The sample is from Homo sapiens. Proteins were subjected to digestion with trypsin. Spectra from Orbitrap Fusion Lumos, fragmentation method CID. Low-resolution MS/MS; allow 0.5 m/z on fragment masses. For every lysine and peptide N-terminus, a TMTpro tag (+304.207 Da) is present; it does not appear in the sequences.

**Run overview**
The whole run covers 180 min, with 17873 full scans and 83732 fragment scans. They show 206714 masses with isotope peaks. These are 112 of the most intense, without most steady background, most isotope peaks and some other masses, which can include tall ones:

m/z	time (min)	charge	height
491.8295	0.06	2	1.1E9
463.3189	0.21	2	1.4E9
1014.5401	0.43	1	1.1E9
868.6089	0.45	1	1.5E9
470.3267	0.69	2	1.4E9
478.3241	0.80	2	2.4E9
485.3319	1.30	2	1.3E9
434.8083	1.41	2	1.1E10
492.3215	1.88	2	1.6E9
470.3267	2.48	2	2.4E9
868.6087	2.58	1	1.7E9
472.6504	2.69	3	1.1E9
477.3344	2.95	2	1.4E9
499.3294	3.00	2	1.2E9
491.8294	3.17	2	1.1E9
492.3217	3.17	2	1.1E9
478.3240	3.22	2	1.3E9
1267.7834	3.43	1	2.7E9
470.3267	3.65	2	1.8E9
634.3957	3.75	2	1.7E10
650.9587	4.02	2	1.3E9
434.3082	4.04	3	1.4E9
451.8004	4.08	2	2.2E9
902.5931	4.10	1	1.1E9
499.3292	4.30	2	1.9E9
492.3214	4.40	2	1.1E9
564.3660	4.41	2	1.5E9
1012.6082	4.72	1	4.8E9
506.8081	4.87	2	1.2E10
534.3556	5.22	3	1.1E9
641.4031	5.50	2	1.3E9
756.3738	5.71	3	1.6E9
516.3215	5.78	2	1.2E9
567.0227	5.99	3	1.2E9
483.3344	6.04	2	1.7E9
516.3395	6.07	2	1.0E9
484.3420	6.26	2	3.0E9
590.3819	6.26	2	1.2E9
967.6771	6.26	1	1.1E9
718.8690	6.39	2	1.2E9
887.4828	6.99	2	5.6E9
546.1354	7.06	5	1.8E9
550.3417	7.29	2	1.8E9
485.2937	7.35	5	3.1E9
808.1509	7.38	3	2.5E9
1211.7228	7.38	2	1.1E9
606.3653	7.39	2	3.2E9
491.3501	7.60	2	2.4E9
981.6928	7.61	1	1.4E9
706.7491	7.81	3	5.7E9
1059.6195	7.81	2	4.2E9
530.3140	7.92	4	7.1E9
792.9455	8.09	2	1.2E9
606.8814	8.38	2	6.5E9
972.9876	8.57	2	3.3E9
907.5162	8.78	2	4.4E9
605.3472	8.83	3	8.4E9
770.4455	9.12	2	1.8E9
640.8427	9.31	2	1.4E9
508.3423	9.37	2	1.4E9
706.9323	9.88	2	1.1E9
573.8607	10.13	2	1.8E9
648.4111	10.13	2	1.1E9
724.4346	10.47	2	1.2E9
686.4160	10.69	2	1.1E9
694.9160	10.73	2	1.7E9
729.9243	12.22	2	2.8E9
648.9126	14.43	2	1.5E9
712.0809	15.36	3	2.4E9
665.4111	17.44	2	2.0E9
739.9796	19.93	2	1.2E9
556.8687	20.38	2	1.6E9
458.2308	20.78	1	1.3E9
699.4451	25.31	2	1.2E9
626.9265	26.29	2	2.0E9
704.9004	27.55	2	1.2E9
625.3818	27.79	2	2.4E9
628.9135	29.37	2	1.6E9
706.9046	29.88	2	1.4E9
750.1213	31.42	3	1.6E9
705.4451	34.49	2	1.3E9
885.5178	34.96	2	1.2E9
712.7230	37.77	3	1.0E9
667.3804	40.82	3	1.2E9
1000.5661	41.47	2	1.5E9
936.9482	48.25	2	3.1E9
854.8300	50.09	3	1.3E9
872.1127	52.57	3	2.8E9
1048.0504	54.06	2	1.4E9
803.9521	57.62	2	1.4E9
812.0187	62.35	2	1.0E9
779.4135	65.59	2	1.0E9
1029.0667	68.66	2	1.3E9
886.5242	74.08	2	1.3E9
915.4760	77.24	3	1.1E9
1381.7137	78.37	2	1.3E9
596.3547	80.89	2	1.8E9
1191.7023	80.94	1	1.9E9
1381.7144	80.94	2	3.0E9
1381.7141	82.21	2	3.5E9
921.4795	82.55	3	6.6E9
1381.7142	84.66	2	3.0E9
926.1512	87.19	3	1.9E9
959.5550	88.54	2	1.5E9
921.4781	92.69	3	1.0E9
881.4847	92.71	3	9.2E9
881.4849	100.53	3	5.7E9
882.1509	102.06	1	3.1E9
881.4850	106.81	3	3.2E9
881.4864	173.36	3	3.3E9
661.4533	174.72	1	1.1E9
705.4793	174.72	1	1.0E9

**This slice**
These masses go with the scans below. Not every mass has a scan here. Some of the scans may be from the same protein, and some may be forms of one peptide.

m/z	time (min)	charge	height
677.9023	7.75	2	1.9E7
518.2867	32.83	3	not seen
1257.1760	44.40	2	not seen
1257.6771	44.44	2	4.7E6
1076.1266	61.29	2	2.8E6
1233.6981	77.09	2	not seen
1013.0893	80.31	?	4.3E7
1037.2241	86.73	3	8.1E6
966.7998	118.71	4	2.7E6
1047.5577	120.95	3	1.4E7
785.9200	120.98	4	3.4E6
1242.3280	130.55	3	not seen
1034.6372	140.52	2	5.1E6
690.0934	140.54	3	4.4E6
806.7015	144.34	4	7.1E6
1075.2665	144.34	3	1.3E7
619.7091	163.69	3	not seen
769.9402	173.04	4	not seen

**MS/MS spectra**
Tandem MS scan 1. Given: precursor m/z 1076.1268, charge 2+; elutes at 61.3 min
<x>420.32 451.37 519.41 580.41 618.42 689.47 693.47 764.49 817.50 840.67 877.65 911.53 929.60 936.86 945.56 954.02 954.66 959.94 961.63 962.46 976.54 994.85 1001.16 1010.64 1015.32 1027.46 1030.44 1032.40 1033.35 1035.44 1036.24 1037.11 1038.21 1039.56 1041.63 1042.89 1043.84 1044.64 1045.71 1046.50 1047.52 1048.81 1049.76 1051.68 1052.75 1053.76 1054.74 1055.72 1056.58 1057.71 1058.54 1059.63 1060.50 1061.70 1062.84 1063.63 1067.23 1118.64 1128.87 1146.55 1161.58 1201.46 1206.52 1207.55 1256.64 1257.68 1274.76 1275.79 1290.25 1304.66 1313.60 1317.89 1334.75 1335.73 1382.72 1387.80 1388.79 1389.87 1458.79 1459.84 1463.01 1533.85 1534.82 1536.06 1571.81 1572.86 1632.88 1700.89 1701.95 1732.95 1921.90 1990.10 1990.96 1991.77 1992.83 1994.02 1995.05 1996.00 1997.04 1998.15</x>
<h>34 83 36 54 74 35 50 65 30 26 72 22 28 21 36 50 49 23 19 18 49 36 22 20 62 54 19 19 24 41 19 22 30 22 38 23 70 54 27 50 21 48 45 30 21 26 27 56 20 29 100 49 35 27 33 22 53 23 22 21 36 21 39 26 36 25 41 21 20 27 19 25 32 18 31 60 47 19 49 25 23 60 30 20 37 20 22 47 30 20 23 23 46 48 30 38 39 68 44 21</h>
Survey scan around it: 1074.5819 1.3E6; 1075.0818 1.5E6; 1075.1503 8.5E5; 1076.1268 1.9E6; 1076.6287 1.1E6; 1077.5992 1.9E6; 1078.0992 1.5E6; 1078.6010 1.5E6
Fragment ions: 451.37 is y1 +K | 580.41 is y2 +E | 693.47 is y3 +L | 764.49 is y4 +A | 877.65 is y5 +L | 1334.75 is y9 | 1463.01 is y10 +Q | 1533.85 is y11 +A | 1632.88 is y12 +V | 420.32 is b1 +D | 519.41 is b2 +V | 618.42 is b3 +V | 689.47 is b4 +A | 817.50 is b5 +Q | 945.56 is b6 +Q | 1161.58 is b8 +ES | 1274.76 is b9 +I | 1387.80 is b10 +L | 1458.79 is b11 +A | 1571.81 is b12 +L | 1700.89 is b13 +E | 1067.23 is precursor-H2O^2 | 1275.79 is b9 isotope | 1335.73 is y9 isotope | 1388.79 is b10 isotope | 1459.84 is b11 isotope | 1534.82 is y11 isotope | 1572.86 is b12 isotope | 1701.95 is b13 isotope
Likeliest peptide: DVVAQQESILALEK, secure, 99%
Source protein: Transcription initiation factor TFIID subunit 2 (TAF2, Q6P1X5)

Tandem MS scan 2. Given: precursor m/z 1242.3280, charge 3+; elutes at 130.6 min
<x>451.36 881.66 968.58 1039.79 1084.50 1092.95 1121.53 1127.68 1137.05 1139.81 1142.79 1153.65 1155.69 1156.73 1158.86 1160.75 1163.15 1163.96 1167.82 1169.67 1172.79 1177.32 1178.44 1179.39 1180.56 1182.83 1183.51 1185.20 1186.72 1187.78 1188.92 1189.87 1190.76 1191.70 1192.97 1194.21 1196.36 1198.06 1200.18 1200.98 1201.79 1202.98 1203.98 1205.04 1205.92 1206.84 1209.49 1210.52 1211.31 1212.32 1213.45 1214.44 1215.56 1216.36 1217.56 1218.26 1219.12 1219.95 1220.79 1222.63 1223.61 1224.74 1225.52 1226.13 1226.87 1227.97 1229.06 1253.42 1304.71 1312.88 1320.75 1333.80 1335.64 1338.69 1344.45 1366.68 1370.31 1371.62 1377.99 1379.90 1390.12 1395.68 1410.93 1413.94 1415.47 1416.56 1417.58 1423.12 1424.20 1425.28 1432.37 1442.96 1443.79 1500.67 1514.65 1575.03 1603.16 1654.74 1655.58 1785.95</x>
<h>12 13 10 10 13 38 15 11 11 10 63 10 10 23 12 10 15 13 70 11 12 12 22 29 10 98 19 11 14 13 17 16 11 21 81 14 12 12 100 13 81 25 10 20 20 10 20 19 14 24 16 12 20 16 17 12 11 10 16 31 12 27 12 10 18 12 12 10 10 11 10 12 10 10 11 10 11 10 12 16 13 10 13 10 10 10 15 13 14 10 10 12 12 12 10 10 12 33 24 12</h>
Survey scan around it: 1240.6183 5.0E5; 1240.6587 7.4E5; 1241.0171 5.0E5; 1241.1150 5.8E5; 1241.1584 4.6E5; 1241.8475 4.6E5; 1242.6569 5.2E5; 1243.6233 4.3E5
Fragment ions: 451.36 is y1 +K | 881.66 is y5 | 968.58 is y6 +S | 1320.75 is y21^2 | 1442.96 is y23^2 +PF | 1654.74 is y27^2 | 1172.79 is b18^2 | 1039.79 is b16^2 or y7
Likeliest peptide: IPVLNPFESPSDYSNLHEQTLASPSVFK, probable, 90%
Source protein: Protein aurora borealis (BORA, Q6PGQ7)

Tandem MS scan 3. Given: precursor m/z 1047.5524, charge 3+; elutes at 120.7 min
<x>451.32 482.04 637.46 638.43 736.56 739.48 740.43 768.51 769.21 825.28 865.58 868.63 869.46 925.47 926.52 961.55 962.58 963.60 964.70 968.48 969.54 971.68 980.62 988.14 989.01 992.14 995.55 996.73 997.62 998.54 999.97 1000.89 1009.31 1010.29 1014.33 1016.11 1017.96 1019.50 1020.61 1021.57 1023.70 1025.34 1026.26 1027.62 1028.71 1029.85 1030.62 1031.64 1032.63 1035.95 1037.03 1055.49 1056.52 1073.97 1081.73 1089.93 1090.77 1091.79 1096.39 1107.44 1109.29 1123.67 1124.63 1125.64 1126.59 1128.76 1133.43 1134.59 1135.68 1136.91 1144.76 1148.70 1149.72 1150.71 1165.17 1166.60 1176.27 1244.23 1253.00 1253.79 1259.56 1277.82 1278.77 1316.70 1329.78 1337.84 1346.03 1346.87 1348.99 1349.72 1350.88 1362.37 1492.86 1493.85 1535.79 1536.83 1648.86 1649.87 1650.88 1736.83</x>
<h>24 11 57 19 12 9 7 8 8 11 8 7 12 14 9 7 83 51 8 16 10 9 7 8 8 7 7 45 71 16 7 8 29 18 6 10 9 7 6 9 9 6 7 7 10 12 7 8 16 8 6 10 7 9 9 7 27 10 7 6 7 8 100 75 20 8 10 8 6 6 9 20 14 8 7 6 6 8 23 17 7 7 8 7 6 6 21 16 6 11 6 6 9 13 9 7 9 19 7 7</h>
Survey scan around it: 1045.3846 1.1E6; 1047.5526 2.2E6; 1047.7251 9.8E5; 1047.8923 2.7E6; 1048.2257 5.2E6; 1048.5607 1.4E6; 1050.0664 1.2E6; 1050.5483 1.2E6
Fragment ions: 451.32 is y1 +K | 637.46 is y2 +W | 736.56 is y3 +V | 865.58 is y4 +E | 962.58 is y5 +P | 482.04 is y5^2 | 1148.70 is y7 +VS | 1277.82 is y8 +E | 1492.86 is y10 +SQ | 1009.31 is y15^2 | 1362.37 is y21^2 | 739.48 is b4 | 925.47 is b5 +W | 1124.63 is b7 +AQ | 1349.72 is b9 +PQ | 1535.79 is b11 +DA | 768.51 is b11^2 | 1648.86 is b12 +L | 825.28 is b12^2 | 868.63 is b13^2 +S | 1253.00 is b20^2 | 1346.03 is b21^2 +W | 1031.64 is y6-H2O | 1032.63 is y6-NH3 | 988.14 is b15-H2O^2 | 996.73 is b15^2 or b6 | 638.43 is y2 isotope | 926.52 is b5 isotope | 963.60 is y5 isotope | 1125.64 is b7 isotope | 1149.72 is y7 isotope | 1350.88 is b9 isotope | 1536.83 is b11 isotope
Likeliest peptide: LASYWAQPQDALSQEVSPEVWK, secure, 99%
Source protein: Acylglycerol kinase, mitochondrial (AGK, Q53H12)

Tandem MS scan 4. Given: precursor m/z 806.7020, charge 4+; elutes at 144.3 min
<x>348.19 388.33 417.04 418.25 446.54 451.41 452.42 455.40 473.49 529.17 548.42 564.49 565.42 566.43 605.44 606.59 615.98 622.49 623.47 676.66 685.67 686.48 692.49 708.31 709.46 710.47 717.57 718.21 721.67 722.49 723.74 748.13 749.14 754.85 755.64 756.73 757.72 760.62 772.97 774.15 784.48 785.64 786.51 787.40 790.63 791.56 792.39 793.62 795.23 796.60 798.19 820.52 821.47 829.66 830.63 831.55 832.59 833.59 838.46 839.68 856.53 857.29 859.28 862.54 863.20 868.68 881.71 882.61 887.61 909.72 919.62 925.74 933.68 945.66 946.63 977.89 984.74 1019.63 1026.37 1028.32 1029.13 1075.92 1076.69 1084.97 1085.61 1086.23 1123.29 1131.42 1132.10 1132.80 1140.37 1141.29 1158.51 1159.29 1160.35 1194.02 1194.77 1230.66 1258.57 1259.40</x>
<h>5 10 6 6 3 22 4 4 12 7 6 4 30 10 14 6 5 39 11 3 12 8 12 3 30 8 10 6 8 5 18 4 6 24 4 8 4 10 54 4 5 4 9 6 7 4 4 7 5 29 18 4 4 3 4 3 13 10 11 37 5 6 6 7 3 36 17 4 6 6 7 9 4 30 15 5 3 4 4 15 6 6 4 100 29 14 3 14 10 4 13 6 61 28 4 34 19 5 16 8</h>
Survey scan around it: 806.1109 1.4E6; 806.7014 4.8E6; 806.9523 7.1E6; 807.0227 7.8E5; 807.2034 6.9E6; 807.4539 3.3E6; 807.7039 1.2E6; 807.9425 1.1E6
Fragment ions: 451.41 is y1 +K | 565.42 is y2 +N | 622.49 is y3 +G | 709.46 is y4 +S | 838.46 is y5 +E | 1140.37 is y19^2 | 760.62 is y19^3 | 798.19 is y20^3 +I | 832.59 is b5 | 945.66 is b6 +I | 473.49 is b6^2 | 1028.32 is b17^2 | 1084.97 is b18^2 +L | 1158.51 is b19^2 +F | 1194.02 is b20^2 +A | 1258.57 is b21^2 +E | 548.42 is y2-NH3 | 605.44 is y3-NH3 | 692.49 is y4-NH3 | 820.52 is y5-H2O | 452.42 is y1 isotope | 566.43 is y2 isotope | 606.59 is y3-NH3 isotope | 623.47 is y3 isotope | 710.47 is y4 isotope | 946.63 is b6 isotope
Likeliest peptide: IPIGFIPLGETSSLSHTLFAESGNK, secure, 99%
Source protein: Acylglycerol kinase, mitochondrial (AGK, Q53H12)

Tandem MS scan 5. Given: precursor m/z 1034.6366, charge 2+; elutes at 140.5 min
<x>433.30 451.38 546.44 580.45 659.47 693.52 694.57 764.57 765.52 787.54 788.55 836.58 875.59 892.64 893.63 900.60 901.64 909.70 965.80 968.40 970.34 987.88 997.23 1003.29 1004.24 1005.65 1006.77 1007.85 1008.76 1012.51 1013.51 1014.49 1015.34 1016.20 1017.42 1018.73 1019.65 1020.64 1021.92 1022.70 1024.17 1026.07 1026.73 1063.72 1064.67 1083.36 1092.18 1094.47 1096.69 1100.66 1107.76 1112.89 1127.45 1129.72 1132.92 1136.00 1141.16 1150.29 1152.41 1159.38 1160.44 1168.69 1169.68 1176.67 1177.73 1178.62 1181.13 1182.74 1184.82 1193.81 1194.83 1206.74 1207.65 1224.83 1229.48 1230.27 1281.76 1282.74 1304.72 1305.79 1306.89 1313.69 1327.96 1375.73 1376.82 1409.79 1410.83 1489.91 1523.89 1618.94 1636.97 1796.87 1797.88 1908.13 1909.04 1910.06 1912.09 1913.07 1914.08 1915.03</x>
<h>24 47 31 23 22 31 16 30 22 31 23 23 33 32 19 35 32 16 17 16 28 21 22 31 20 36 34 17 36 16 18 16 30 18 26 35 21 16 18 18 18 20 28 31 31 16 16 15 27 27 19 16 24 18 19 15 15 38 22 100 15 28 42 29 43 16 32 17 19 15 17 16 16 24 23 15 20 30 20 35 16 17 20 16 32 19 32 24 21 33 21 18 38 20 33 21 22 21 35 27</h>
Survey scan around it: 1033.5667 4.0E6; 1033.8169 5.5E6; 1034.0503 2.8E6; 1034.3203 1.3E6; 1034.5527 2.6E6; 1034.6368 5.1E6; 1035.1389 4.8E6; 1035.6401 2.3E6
Fragment ions: 451.38 is y1 +K | 580.45 is y2 +E | 693.52 is y3 +L | 764.57 is y4 +A | 892.64 is y5 +Q | 1005.65 is y6 +L | 1168.69 is y7 +Y | 1281.76 is y8 +L | 1409.79 is y9 +Q | 433.30 is b1 +Q | 546.44 is b2 +L | 659.47 is b3 +L | 787.54 is b4 +Q | 900.60 is b5 +L | 1063.72 is b6 +Y | 1176.67 is b7 +L | 1304.72 is b8 +Q | 875.59 is y5-NH3 | 694.57 is y3 isotope | 893.63 is y5 isotope
Likeliest peptide: QLLQLYLQALEK, secure, 99%
Source protein: DNA fragmentation factor subunit alpha (DFFA, O00273)

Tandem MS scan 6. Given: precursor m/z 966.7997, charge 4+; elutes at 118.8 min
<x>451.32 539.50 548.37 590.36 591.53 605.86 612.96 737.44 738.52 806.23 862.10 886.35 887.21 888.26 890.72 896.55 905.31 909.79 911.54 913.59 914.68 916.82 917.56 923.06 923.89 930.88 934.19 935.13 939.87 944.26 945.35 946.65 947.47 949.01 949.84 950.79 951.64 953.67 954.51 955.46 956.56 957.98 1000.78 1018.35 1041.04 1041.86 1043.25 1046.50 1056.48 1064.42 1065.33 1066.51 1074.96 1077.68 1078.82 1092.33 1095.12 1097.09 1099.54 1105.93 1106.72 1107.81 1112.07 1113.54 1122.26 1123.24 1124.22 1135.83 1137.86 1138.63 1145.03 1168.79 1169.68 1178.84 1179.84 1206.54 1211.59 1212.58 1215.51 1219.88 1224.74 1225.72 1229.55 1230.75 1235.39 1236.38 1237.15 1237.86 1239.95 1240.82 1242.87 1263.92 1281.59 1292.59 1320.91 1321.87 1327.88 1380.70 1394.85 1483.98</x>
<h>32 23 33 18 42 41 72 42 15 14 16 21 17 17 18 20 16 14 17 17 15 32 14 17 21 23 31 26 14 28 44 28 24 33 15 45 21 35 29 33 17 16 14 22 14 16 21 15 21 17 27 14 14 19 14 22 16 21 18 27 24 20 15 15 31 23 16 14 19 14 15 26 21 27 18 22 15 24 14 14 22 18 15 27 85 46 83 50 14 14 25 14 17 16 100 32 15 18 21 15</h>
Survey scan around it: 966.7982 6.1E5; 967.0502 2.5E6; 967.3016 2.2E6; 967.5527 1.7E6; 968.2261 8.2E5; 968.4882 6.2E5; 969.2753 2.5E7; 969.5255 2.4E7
Fragment ions: 451.32 is y1 +K | 548.37 is y2 +P | 1077.68 is y4 +PK | 1224.74 is y5 +F | 612.96 is y5^2 | 1122.26 is y11^2 | 1178.84 is y12^2 +I | 1242.87 is y13^2 +Q | 1292.59 is y14^2 +V | 1327.88 is y15^2 +A | 590.36 is b3 +EGV | 737.44 is b4 +F | 1281.59 is b9 | 1380.70 is b10 +V | 1320.91 is b18^2 | 738.52 is b4 isotope | 1078.82 is y4 isotope | 1225.72 is y5 isotope
Likeliest peptide: EGVFPDNFAVQINELDKDFPKPK, secure, 99%
Source protein: CD2-associated protein (CD2AP, Q9Y5K6)

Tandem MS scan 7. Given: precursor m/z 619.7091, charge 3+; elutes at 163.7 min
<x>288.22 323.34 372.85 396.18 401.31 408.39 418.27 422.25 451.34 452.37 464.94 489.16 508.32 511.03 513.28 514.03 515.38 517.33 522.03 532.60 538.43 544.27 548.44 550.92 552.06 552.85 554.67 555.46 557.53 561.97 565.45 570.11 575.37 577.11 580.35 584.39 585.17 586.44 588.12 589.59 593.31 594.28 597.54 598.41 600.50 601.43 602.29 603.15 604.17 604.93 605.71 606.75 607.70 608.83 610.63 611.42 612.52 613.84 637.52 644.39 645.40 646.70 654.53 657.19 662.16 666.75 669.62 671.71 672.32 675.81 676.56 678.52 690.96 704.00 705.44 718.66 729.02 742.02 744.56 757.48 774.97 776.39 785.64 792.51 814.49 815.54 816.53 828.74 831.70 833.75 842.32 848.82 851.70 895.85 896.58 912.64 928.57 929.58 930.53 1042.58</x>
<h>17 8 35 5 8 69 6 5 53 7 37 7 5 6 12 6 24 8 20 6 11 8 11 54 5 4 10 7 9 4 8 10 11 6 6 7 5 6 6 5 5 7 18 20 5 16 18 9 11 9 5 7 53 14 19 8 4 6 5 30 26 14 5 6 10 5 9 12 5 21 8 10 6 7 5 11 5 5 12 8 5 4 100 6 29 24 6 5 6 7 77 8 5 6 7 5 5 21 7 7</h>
Fragment ions: 288.22 is y2 +LR | 401.31 is y3 +I | 515.38 is y4 +N | 644.39 is y5 +E | 757.48 is y6 +L | 814.49 is y7 +G | 929.58 is y8 +N[Deamidated] | 1042.58 is y9 +L | 522.03 is y9^2 | 557.53 is y10^2 +A | 418.27 is b1 +I | 517.33 is b2 +V | 744.56 is b4 +QV | 372.85 is b4^2 | 928.57 is b6 +AL | 550.92 is b8^2 +N[Deamidated]G | 607.70 is b9^2 +L | 785.64 is b12^2 +ENI | 842.32 is b13^2 +L | 548.44 is y10-H2O^2 | 464.94 is b6^2 or y8^2 | 930.53 is y8 isotope
Likeliest peptide: IVQVALN[Deamidated]GLENILR, probable, 90%
Source protein: Importin subunit alpha-5 (KPNA1, P52294) (or a close relative)

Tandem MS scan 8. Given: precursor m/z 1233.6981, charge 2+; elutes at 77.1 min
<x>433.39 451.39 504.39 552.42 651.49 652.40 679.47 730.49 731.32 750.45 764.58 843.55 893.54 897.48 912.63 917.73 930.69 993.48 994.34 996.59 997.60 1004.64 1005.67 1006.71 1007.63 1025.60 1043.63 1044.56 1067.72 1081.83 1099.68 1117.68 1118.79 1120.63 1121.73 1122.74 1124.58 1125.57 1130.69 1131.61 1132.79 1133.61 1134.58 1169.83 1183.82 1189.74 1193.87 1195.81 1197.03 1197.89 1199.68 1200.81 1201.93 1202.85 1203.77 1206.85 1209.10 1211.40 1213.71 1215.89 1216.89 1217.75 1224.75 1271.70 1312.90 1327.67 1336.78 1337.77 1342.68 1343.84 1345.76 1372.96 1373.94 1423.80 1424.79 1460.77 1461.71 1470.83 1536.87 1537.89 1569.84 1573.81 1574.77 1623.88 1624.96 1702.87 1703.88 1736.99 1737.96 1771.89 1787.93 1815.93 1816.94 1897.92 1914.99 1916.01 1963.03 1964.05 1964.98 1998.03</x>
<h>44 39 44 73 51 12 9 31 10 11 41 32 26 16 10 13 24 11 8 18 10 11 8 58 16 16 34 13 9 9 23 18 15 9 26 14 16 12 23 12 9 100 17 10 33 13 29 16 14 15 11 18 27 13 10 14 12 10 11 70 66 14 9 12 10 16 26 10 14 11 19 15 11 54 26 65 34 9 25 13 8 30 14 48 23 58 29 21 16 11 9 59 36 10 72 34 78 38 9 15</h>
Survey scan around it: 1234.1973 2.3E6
Fragment ions: 451.39 is y1 +K | 552.42 is y2 +T | 651.49 is y3 +V | 764.58 is y4 +L | 893.54 is y5 +E | 1006.71 is y6 +L | 1121.73 is y7 +D | 1336.78 is y9 +SQ | 1423.80 is y10 +S | 1536.87 is y11 +L | 1623.88 is y12 +S | 1736.99 is y13 +L | 1963.03 is y15 +PE | 504.39 is b2 +QA | 730.49 is b4 +PE | 843.55 is b5 +L | 930.69 is b6 +S | 1043.63 is b7 +L | 1130.69 is b8 +S | 1345.76 is b10 +SQ | 1460.77 is b11 +D | 1573.81 is b12 +L | 1702.87 is b13 +E | 1815.93 is b14 +L | 1914.99 is b15 +V | 912.63 is b6-H2O | 1025.60 is b7-H2O | 1199.68 is b9-H2O | 1327.67 is b10-H2O | 1998.03 is b16-H2O | 1189.74 is a9 | 433.39 is b1 or y1-H2O | 1224.75 is precursor-H2O^2 | 652.40 is y3 isotope | 731.32 is b4 isotope | 1007.63 is y6 isotope | 1044.56 is b7 isotope | 1122.74 is y7 isotope | 1131.61 is b8 isotope | 1337.77 is y9 isotope | 1424.79 is y10 isotope | 1461.71 is b11 isotope | 1537.89 is y11 isotope | 1574.77 is b12 isotope | 1624.96 is y12 isotope | 1703.88 is b13 isotope | 1737.96 is y13 isotope | 1816.94 is b14 isotope | 1916.01 is b15 isotope | 1964.05 is y15 isotope
Likeliest peptide: QAPELSLSSQDLELVTK, secure, 99%
Source protein: DNA fragmentation factor subunit alpha (DFFA, O00273)

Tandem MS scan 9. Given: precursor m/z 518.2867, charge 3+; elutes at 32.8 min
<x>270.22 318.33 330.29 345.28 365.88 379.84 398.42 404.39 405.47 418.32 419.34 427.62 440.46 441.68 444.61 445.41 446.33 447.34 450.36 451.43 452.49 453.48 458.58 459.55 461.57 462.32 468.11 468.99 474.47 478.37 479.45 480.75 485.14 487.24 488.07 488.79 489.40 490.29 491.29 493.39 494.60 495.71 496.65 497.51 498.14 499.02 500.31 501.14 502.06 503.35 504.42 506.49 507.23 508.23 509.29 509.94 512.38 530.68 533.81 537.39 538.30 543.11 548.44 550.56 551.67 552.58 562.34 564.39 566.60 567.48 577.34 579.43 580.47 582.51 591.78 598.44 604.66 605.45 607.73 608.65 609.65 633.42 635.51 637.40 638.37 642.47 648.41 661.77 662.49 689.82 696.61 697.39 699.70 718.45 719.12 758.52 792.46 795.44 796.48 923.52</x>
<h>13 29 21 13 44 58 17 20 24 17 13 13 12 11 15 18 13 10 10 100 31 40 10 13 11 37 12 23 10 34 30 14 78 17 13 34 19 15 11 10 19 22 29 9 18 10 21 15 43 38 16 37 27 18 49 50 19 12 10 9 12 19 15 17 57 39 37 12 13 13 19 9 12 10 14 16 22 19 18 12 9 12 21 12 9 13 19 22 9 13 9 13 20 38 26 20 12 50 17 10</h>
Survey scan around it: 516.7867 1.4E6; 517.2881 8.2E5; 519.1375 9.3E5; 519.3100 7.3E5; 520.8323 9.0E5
Fragment ions: 345.28 is y3 +GLR | 577.34 is y5 +MT | 648.41 is y6 +A | 795.44 is y7 +F | 398.42 is y7^2 | 562.34 is b2 +EQ | 758.52 is b4 +PV | 453.48 is b5^2 +F | 488.79 is b6^2 +A | 633.42 is b9^2 +MTG | 796.48 is y7 isotope
Likeliest peptide: EQPVFAMTGLR, probable, 90%
Source protein: Acylglycerol kinase, mitochondrial (AGK, Q53H12)

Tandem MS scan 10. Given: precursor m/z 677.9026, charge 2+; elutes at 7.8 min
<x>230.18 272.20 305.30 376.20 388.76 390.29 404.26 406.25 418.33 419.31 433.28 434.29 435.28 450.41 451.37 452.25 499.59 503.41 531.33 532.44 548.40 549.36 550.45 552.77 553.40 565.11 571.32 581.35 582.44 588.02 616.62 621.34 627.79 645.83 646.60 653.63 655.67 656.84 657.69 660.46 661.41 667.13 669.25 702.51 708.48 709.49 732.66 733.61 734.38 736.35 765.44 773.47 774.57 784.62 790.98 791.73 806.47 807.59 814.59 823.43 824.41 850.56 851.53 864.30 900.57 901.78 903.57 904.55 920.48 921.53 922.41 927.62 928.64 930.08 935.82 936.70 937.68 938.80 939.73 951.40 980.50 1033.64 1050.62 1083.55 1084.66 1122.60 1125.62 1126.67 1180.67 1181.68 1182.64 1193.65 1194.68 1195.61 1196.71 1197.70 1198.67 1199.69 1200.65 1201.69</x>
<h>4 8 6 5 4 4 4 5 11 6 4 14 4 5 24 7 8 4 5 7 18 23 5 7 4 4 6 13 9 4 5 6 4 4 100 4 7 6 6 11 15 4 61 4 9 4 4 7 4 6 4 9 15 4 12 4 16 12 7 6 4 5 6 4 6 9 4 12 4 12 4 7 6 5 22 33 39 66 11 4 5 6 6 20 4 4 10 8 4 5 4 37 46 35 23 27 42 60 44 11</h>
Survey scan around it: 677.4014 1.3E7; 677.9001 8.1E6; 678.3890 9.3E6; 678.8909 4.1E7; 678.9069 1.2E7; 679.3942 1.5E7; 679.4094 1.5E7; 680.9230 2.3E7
Fragment ions: 451.37 is y1 +K | 921.53 is y6 | 434.29 is b1 +E | 548.40 is b3 +GG | 904.55 is b6 +WGL | 903.57 is y6-H2O | 773.47 is b5-H2O | 406.25 is a1 | 669.25 is precursor-H2O^2 | 435.28 is b1 isotope | 452.25 is y1 isotope | 922.41 is y6 isotope
Likeliest peptide: EGGWGLK, probable, 90%
Source protein: Glycine-rich extracellular protein 1 (GREP1, A0A0J9YXV3)

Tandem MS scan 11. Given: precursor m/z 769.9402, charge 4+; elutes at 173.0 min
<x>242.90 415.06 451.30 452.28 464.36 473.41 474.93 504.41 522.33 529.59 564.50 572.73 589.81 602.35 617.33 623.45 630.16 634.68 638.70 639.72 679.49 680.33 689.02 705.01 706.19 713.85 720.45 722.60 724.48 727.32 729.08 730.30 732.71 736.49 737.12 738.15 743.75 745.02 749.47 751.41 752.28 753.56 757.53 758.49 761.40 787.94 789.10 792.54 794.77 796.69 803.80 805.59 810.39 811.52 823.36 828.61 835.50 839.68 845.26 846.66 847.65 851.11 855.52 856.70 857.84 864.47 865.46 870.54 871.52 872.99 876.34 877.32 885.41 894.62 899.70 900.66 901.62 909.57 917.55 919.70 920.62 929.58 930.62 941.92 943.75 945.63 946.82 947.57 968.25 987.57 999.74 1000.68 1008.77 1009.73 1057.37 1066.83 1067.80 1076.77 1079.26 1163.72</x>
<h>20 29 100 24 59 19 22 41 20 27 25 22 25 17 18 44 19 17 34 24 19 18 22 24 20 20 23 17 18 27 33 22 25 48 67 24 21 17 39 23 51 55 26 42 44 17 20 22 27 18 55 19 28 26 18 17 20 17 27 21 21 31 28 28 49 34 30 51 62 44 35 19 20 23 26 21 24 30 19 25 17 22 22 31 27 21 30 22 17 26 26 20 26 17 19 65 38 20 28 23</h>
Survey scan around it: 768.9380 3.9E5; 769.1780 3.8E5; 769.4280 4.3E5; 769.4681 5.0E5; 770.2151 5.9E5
Fragment ions: 451.30 is y3 +EFR | 522.33 is y4 +A | 623.45 is y5 +T | 751.41 is y6 +Q | 864.47 is y7 +L | 803.80 is y14^2 | 1066.83 is y19^2 | 504.41 is b2 +AQ | 617.33 is b3 +I | 846.66 is b5 +QT | 945.63 is b6 +V | 1163.72 is b19^2 | 452.28 is y3 isotope
Likeliest peptide: AQIQTVIDANIFPALISILQTAEFR, secure, 99%
Source protein: Importin subunit alpha-5 (KPNA1, P52294)

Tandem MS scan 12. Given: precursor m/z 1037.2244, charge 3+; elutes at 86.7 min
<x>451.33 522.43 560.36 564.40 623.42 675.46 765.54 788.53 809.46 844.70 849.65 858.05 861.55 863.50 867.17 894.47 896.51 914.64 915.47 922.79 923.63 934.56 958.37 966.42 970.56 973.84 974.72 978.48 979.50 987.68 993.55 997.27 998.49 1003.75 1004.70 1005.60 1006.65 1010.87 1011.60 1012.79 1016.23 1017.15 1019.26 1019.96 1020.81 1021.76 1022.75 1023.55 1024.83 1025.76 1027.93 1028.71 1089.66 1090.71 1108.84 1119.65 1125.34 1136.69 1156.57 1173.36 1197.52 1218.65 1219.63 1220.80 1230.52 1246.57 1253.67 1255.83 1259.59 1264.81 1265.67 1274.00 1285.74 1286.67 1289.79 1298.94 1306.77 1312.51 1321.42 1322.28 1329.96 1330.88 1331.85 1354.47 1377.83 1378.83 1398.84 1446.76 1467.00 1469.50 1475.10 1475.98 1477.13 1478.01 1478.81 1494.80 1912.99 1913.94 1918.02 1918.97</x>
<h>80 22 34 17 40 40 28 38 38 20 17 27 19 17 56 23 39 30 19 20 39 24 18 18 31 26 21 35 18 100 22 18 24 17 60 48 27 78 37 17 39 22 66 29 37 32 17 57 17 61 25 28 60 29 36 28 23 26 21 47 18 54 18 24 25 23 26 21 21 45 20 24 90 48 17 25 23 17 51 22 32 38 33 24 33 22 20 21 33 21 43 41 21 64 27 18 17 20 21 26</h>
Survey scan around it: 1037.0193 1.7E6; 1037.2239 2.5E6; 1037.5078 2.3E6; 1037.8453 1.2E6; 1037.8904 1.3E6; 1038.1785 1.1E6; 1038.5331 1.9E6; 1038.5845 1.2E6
Fragment ions: 451.33 is y1 +K | 564.40 is y2 +L | 765.54 is y4 +NS | 894.47 is y5 +E | 1023.55 is y6 +E | 1136.69 is y7 +I | 1264.81 is y8 +Q | 1377.83 is y9 +L | 1010.87 is y15^2 | 1125.34 is y17^2 +LD | 1253.67 is y19^2 +QE | 861.55 is b5 | 1089.66 is b7 +LD | 1494.80 is b11 | 867.17 is b13^2 +HT | 923.63 is b14^2 +L | 987.68 is b15^2 +Q | 1108.84 is b17^2 +IE | 1173.36 is b18^2 +E | 1230.52 is b19^2 +N | 1274.00 is b20^2 +S | 1329.96 is b21^2 +L | 1119.65 is y7-NH3 | 858.05 is b13-H2O^2 | 914.64 is b14-H2O^2 | 1090.71 is b7 isotope | 1265.67 is y8 isotope | 1378.83 is y9 isotope
Likeliest peptide: VTVQELDGSFNHTLQIEENSLK, secure, 99%
Source protein: Transcription initiation factor TFIID subunit 2 (TAF2, Q6P1X5)

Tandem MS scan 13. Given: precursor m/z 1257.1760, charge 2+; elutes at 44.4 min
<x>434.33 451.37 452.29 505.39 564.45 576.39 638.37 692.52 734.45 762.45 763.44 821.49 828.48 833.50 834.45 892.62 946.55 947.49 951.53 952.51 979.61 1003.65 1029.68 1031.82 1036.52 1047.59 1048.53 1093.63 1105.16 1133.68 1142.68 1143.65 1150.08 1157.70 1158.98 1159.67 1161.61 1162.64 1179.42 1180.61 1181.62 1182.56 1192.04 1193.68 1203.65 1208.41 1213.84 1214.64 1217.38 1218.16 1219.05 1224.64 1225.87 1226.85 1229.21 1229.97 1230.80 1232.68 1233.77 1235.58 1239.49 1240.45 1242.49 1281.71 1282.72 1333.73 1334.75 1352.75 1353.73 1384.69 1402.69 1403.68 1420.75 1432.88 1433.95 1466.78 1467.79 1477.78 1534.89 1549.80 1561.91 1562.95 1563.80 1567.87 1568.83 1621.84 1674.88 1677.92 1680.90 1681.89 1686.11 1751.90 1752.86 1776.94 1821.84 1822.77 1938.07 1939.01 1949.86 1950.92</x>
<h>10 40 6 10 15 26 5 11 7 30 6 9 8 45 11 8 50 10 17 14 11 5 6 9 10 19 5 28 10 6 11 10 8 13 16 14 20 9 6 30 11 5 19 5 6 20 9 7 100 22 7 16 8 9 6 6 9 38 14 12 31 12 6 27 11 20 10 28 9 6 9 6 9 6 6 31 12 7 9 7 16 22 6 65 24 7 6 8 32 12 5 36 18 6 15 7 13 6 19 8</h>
Fragment ions: 451.37 is y1 +K | 564.45 is y2 +I | 692.52 is y3 +Q | 821.49 is y4 +E | 892.62 is y5 +A | 979.61 is y6 +S | 1036.52 is y7 +G | 1093.63 is y8 +G | 1180.61 is y9 +S | 1281.71 is y10 +T | 1352.75 is y11 +A | 1466.78 is y12 +N | 1567.87 is y13 +T | 1680.90 is y14 +I | 1751.90 is y15 +A | 1938.07 is y16 +W | 505.39 is b2 +EA | 576.39 is b3 +A | 762.45 is b4 +W | 833.50 is b5 +A | 946.55 is b6 +I | 1047.59 is b7 +T | 1161.61 is b8 +N | 1232.68 is b9 +A | 1333.73 is b10 +T | 1420.75 is b11 +S | 1477.78 is b12 +G | 1534.89 is b13 +G | 1621.84 is b14 +S | 1821.84 is b16 +AE | 1949.86 is b17 +Q | 1549.80 is y13-H2O | 1029.68 is b7-H2O | 1402.69 is b11-H2O | 1674.88 is b15-H2O | 734.45 is a4 | 1133.68 is a8 | 434.33 is b1 or y1-NH3 | 452.29 is y1 isotope | 763.44 is b4 isotope | 834.45 is b5 isotope | 947.49 is b6 isotope | 1048.53 is b7 isotope | 1181.62 is y9 isotope | 1233.77 is b9 isotope | 1282.72 is y10 isotope | 1353.73 is y11 isotope | 1467.79 is y12 isotope | 1568.83 is y13 isotope | 1681.89 is y14 isotope | 1752.86 is y15 isotope | 1822.77 is b16 isotope | 1939.01 is y16 isotope | 1950.92 is b17 isotope
Likeliest peptide: EAAWAITNATSGGSAEQIK, secure, 99%
Source protein: Importin subunit alpha-5 (KPNA1, P52294)

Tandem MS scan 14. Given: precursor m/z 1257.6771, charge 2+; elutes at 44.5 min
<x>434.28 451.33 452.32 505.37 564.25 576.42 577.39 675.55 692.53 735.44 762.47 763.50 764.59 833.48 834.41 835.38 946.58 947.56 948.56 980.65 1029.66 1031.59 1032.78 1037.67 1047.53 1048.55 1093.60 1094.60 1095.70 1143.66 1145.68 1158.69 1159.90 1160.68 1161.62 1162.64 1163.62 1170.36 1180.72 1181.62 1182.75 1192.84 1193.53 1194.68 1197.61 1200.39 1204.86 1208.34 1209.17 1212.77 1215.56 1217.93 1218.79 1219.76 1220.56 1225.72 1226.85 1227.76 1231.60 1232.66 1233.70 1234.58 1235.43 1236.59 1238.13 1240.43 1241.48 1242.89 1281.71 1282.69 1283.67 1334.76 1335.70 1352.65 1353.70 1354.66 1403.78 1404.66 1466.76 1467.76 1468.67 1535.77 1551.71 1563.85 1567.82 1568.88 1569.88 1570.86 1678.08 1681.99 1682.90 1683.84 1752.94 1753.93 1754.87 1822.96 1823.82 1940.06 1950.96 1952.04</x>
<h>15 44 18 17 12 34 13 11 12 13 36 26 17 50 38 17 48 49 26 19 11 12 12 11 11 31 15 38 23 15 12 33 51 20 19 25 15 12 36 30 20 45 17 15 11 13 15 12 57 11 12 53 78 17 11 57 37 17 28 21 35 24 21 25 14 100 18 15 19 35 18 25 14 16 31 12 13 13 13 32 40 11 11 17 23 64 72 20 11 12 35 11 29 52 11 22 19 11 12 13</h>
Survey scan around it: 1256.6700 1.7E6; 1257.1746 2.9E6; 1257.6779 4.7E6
Fragment ions: 451.33 is y1 +K | 692.53 is y3 +QI | 1093.60 is y8 | 1180.72 is y9 +S | 1281.71 is y10 +T | 1352.65 is y11 +A | 1467.76 is y12 +N[Deamidated] | 1568.88 is y13 +T | 1681.99 is y14 +I | 1752.94 is y15 +A | 434.28 is b1 +E | 505.37 is b2 +A | 576.42 is b3 +A | 762.47 is b4 +W | 833.48 is b5 +A | 946.58 is b6 +I | 1047.53 is b7 +T | 1162.64 is b8 +N[Deamidated] | 1233.70 is b9 +A | 1334.76 is b10 +T | 1535.77 is b13 +SGG | 1822.96 is b16 +SAE | 1950.96 is b17 +Q | 1029.66 is b7-H2O | 1145.68 is b8-NH3 | 1403.78 is b11-H2O | 452.32 is y1 isotope | 577.39 is b3 isotope | 1181.62 is y9 isotope | 1234.58 is b9 isotope | 1335.70 is b10 isotope | 1404.66 is b11-H2O isotope | 1569.88 is y13 isotope | 1823.82 is b16 isotope | 1952.04 is b17 isotope
Likeliest peptide: EAAWAITN[Deamidated]ATSGGSAEQIK, uncertain, 50%
Source protein: Importin subunit alpha-5 (KPNA1, P52294), if the peptide is right

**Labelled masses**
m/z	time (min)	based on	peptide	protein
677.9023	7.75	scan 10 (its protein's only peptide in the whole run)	EGGWGLK	GREP1 (rests on one peptide)
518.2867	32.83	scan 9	EQPVFAMTGLR	AGK
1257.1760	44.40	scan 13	EAAWAITNATSGGSAEQIK	KPNA1
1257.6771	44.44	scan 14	EAAWAITN[Deamidated]ATSGGSAEQIK (only a guess)	KPNA1, if the peptide is right
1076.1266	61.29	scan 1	DVVAQQESILALEK	TAF2
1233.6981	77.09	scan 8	QAPELSLSSQDLELVTK	DFFA
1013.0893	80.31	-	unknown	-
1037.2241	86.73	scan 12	VTVQELDGSFNHTLQIEENSLK	TAF2
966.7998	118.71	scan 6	EGVFPDNFAVQINELDKDFPKPK	CD2AP
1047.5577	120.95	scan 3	LASYWAQPQDALSQEVSPEVWK	AGK
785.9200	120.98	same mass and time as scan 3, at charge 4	LASYWAQPQDALSQEVSPEVWK	AGK
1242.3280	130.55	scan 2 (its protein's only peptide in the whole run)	IPVLNPFESPSDYSNLHEQTLASPSVFK	BORA (rests on one peptide)
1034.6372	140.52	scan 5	QLLQLYLQALEK	DFFA
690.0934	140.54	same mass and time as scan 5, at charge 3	QLLQLYLQALEK	DFFA
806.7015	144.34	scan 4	IPIGFIPLGETSSLSHTLFAESGNK	AGK
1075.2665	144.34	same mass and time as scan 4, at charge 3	IPIGFIPLGETSSLSHTLFAESGNK	AGK
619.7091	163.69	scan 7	IVQVALN[Deamidated]GLENILR	KPNA1 (or a close relative)
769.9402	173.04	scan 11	AQIQTVIDANIFPALISILQTAEFR	KPNA1

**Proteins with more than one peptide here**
- Scans 1 and 12: 2 peptides of Transcription initiation factor TFIID subunit 2 (TAF2, Q6P1X5). These scans cover residues 566-587 and 658-671 of its 1199 residues.
- Scans 3, 4 and 9: 3 peptides of Acylglycerol kinase, mitochondrial (AGK, Q53H12). These scans cover residues 147-171, 200-210 and 283-304 of its 422 residues.
- Scans 5 and 8: 2 peptides of DNA fragmentation factor subunit alpha (DFFA, O00273). These scans cover residues 190-201 and 249-265 of its 331 residues.
- Scans 7, 11 and 13: 3 peptides of Importin subunit alpha-5 (KPNA1, P52294). These scans cover residues 371-395, 399-417 and 439-452 of its 538 residues. 1 of the peptides could also come from a close relative. Scan 14 may belong here too.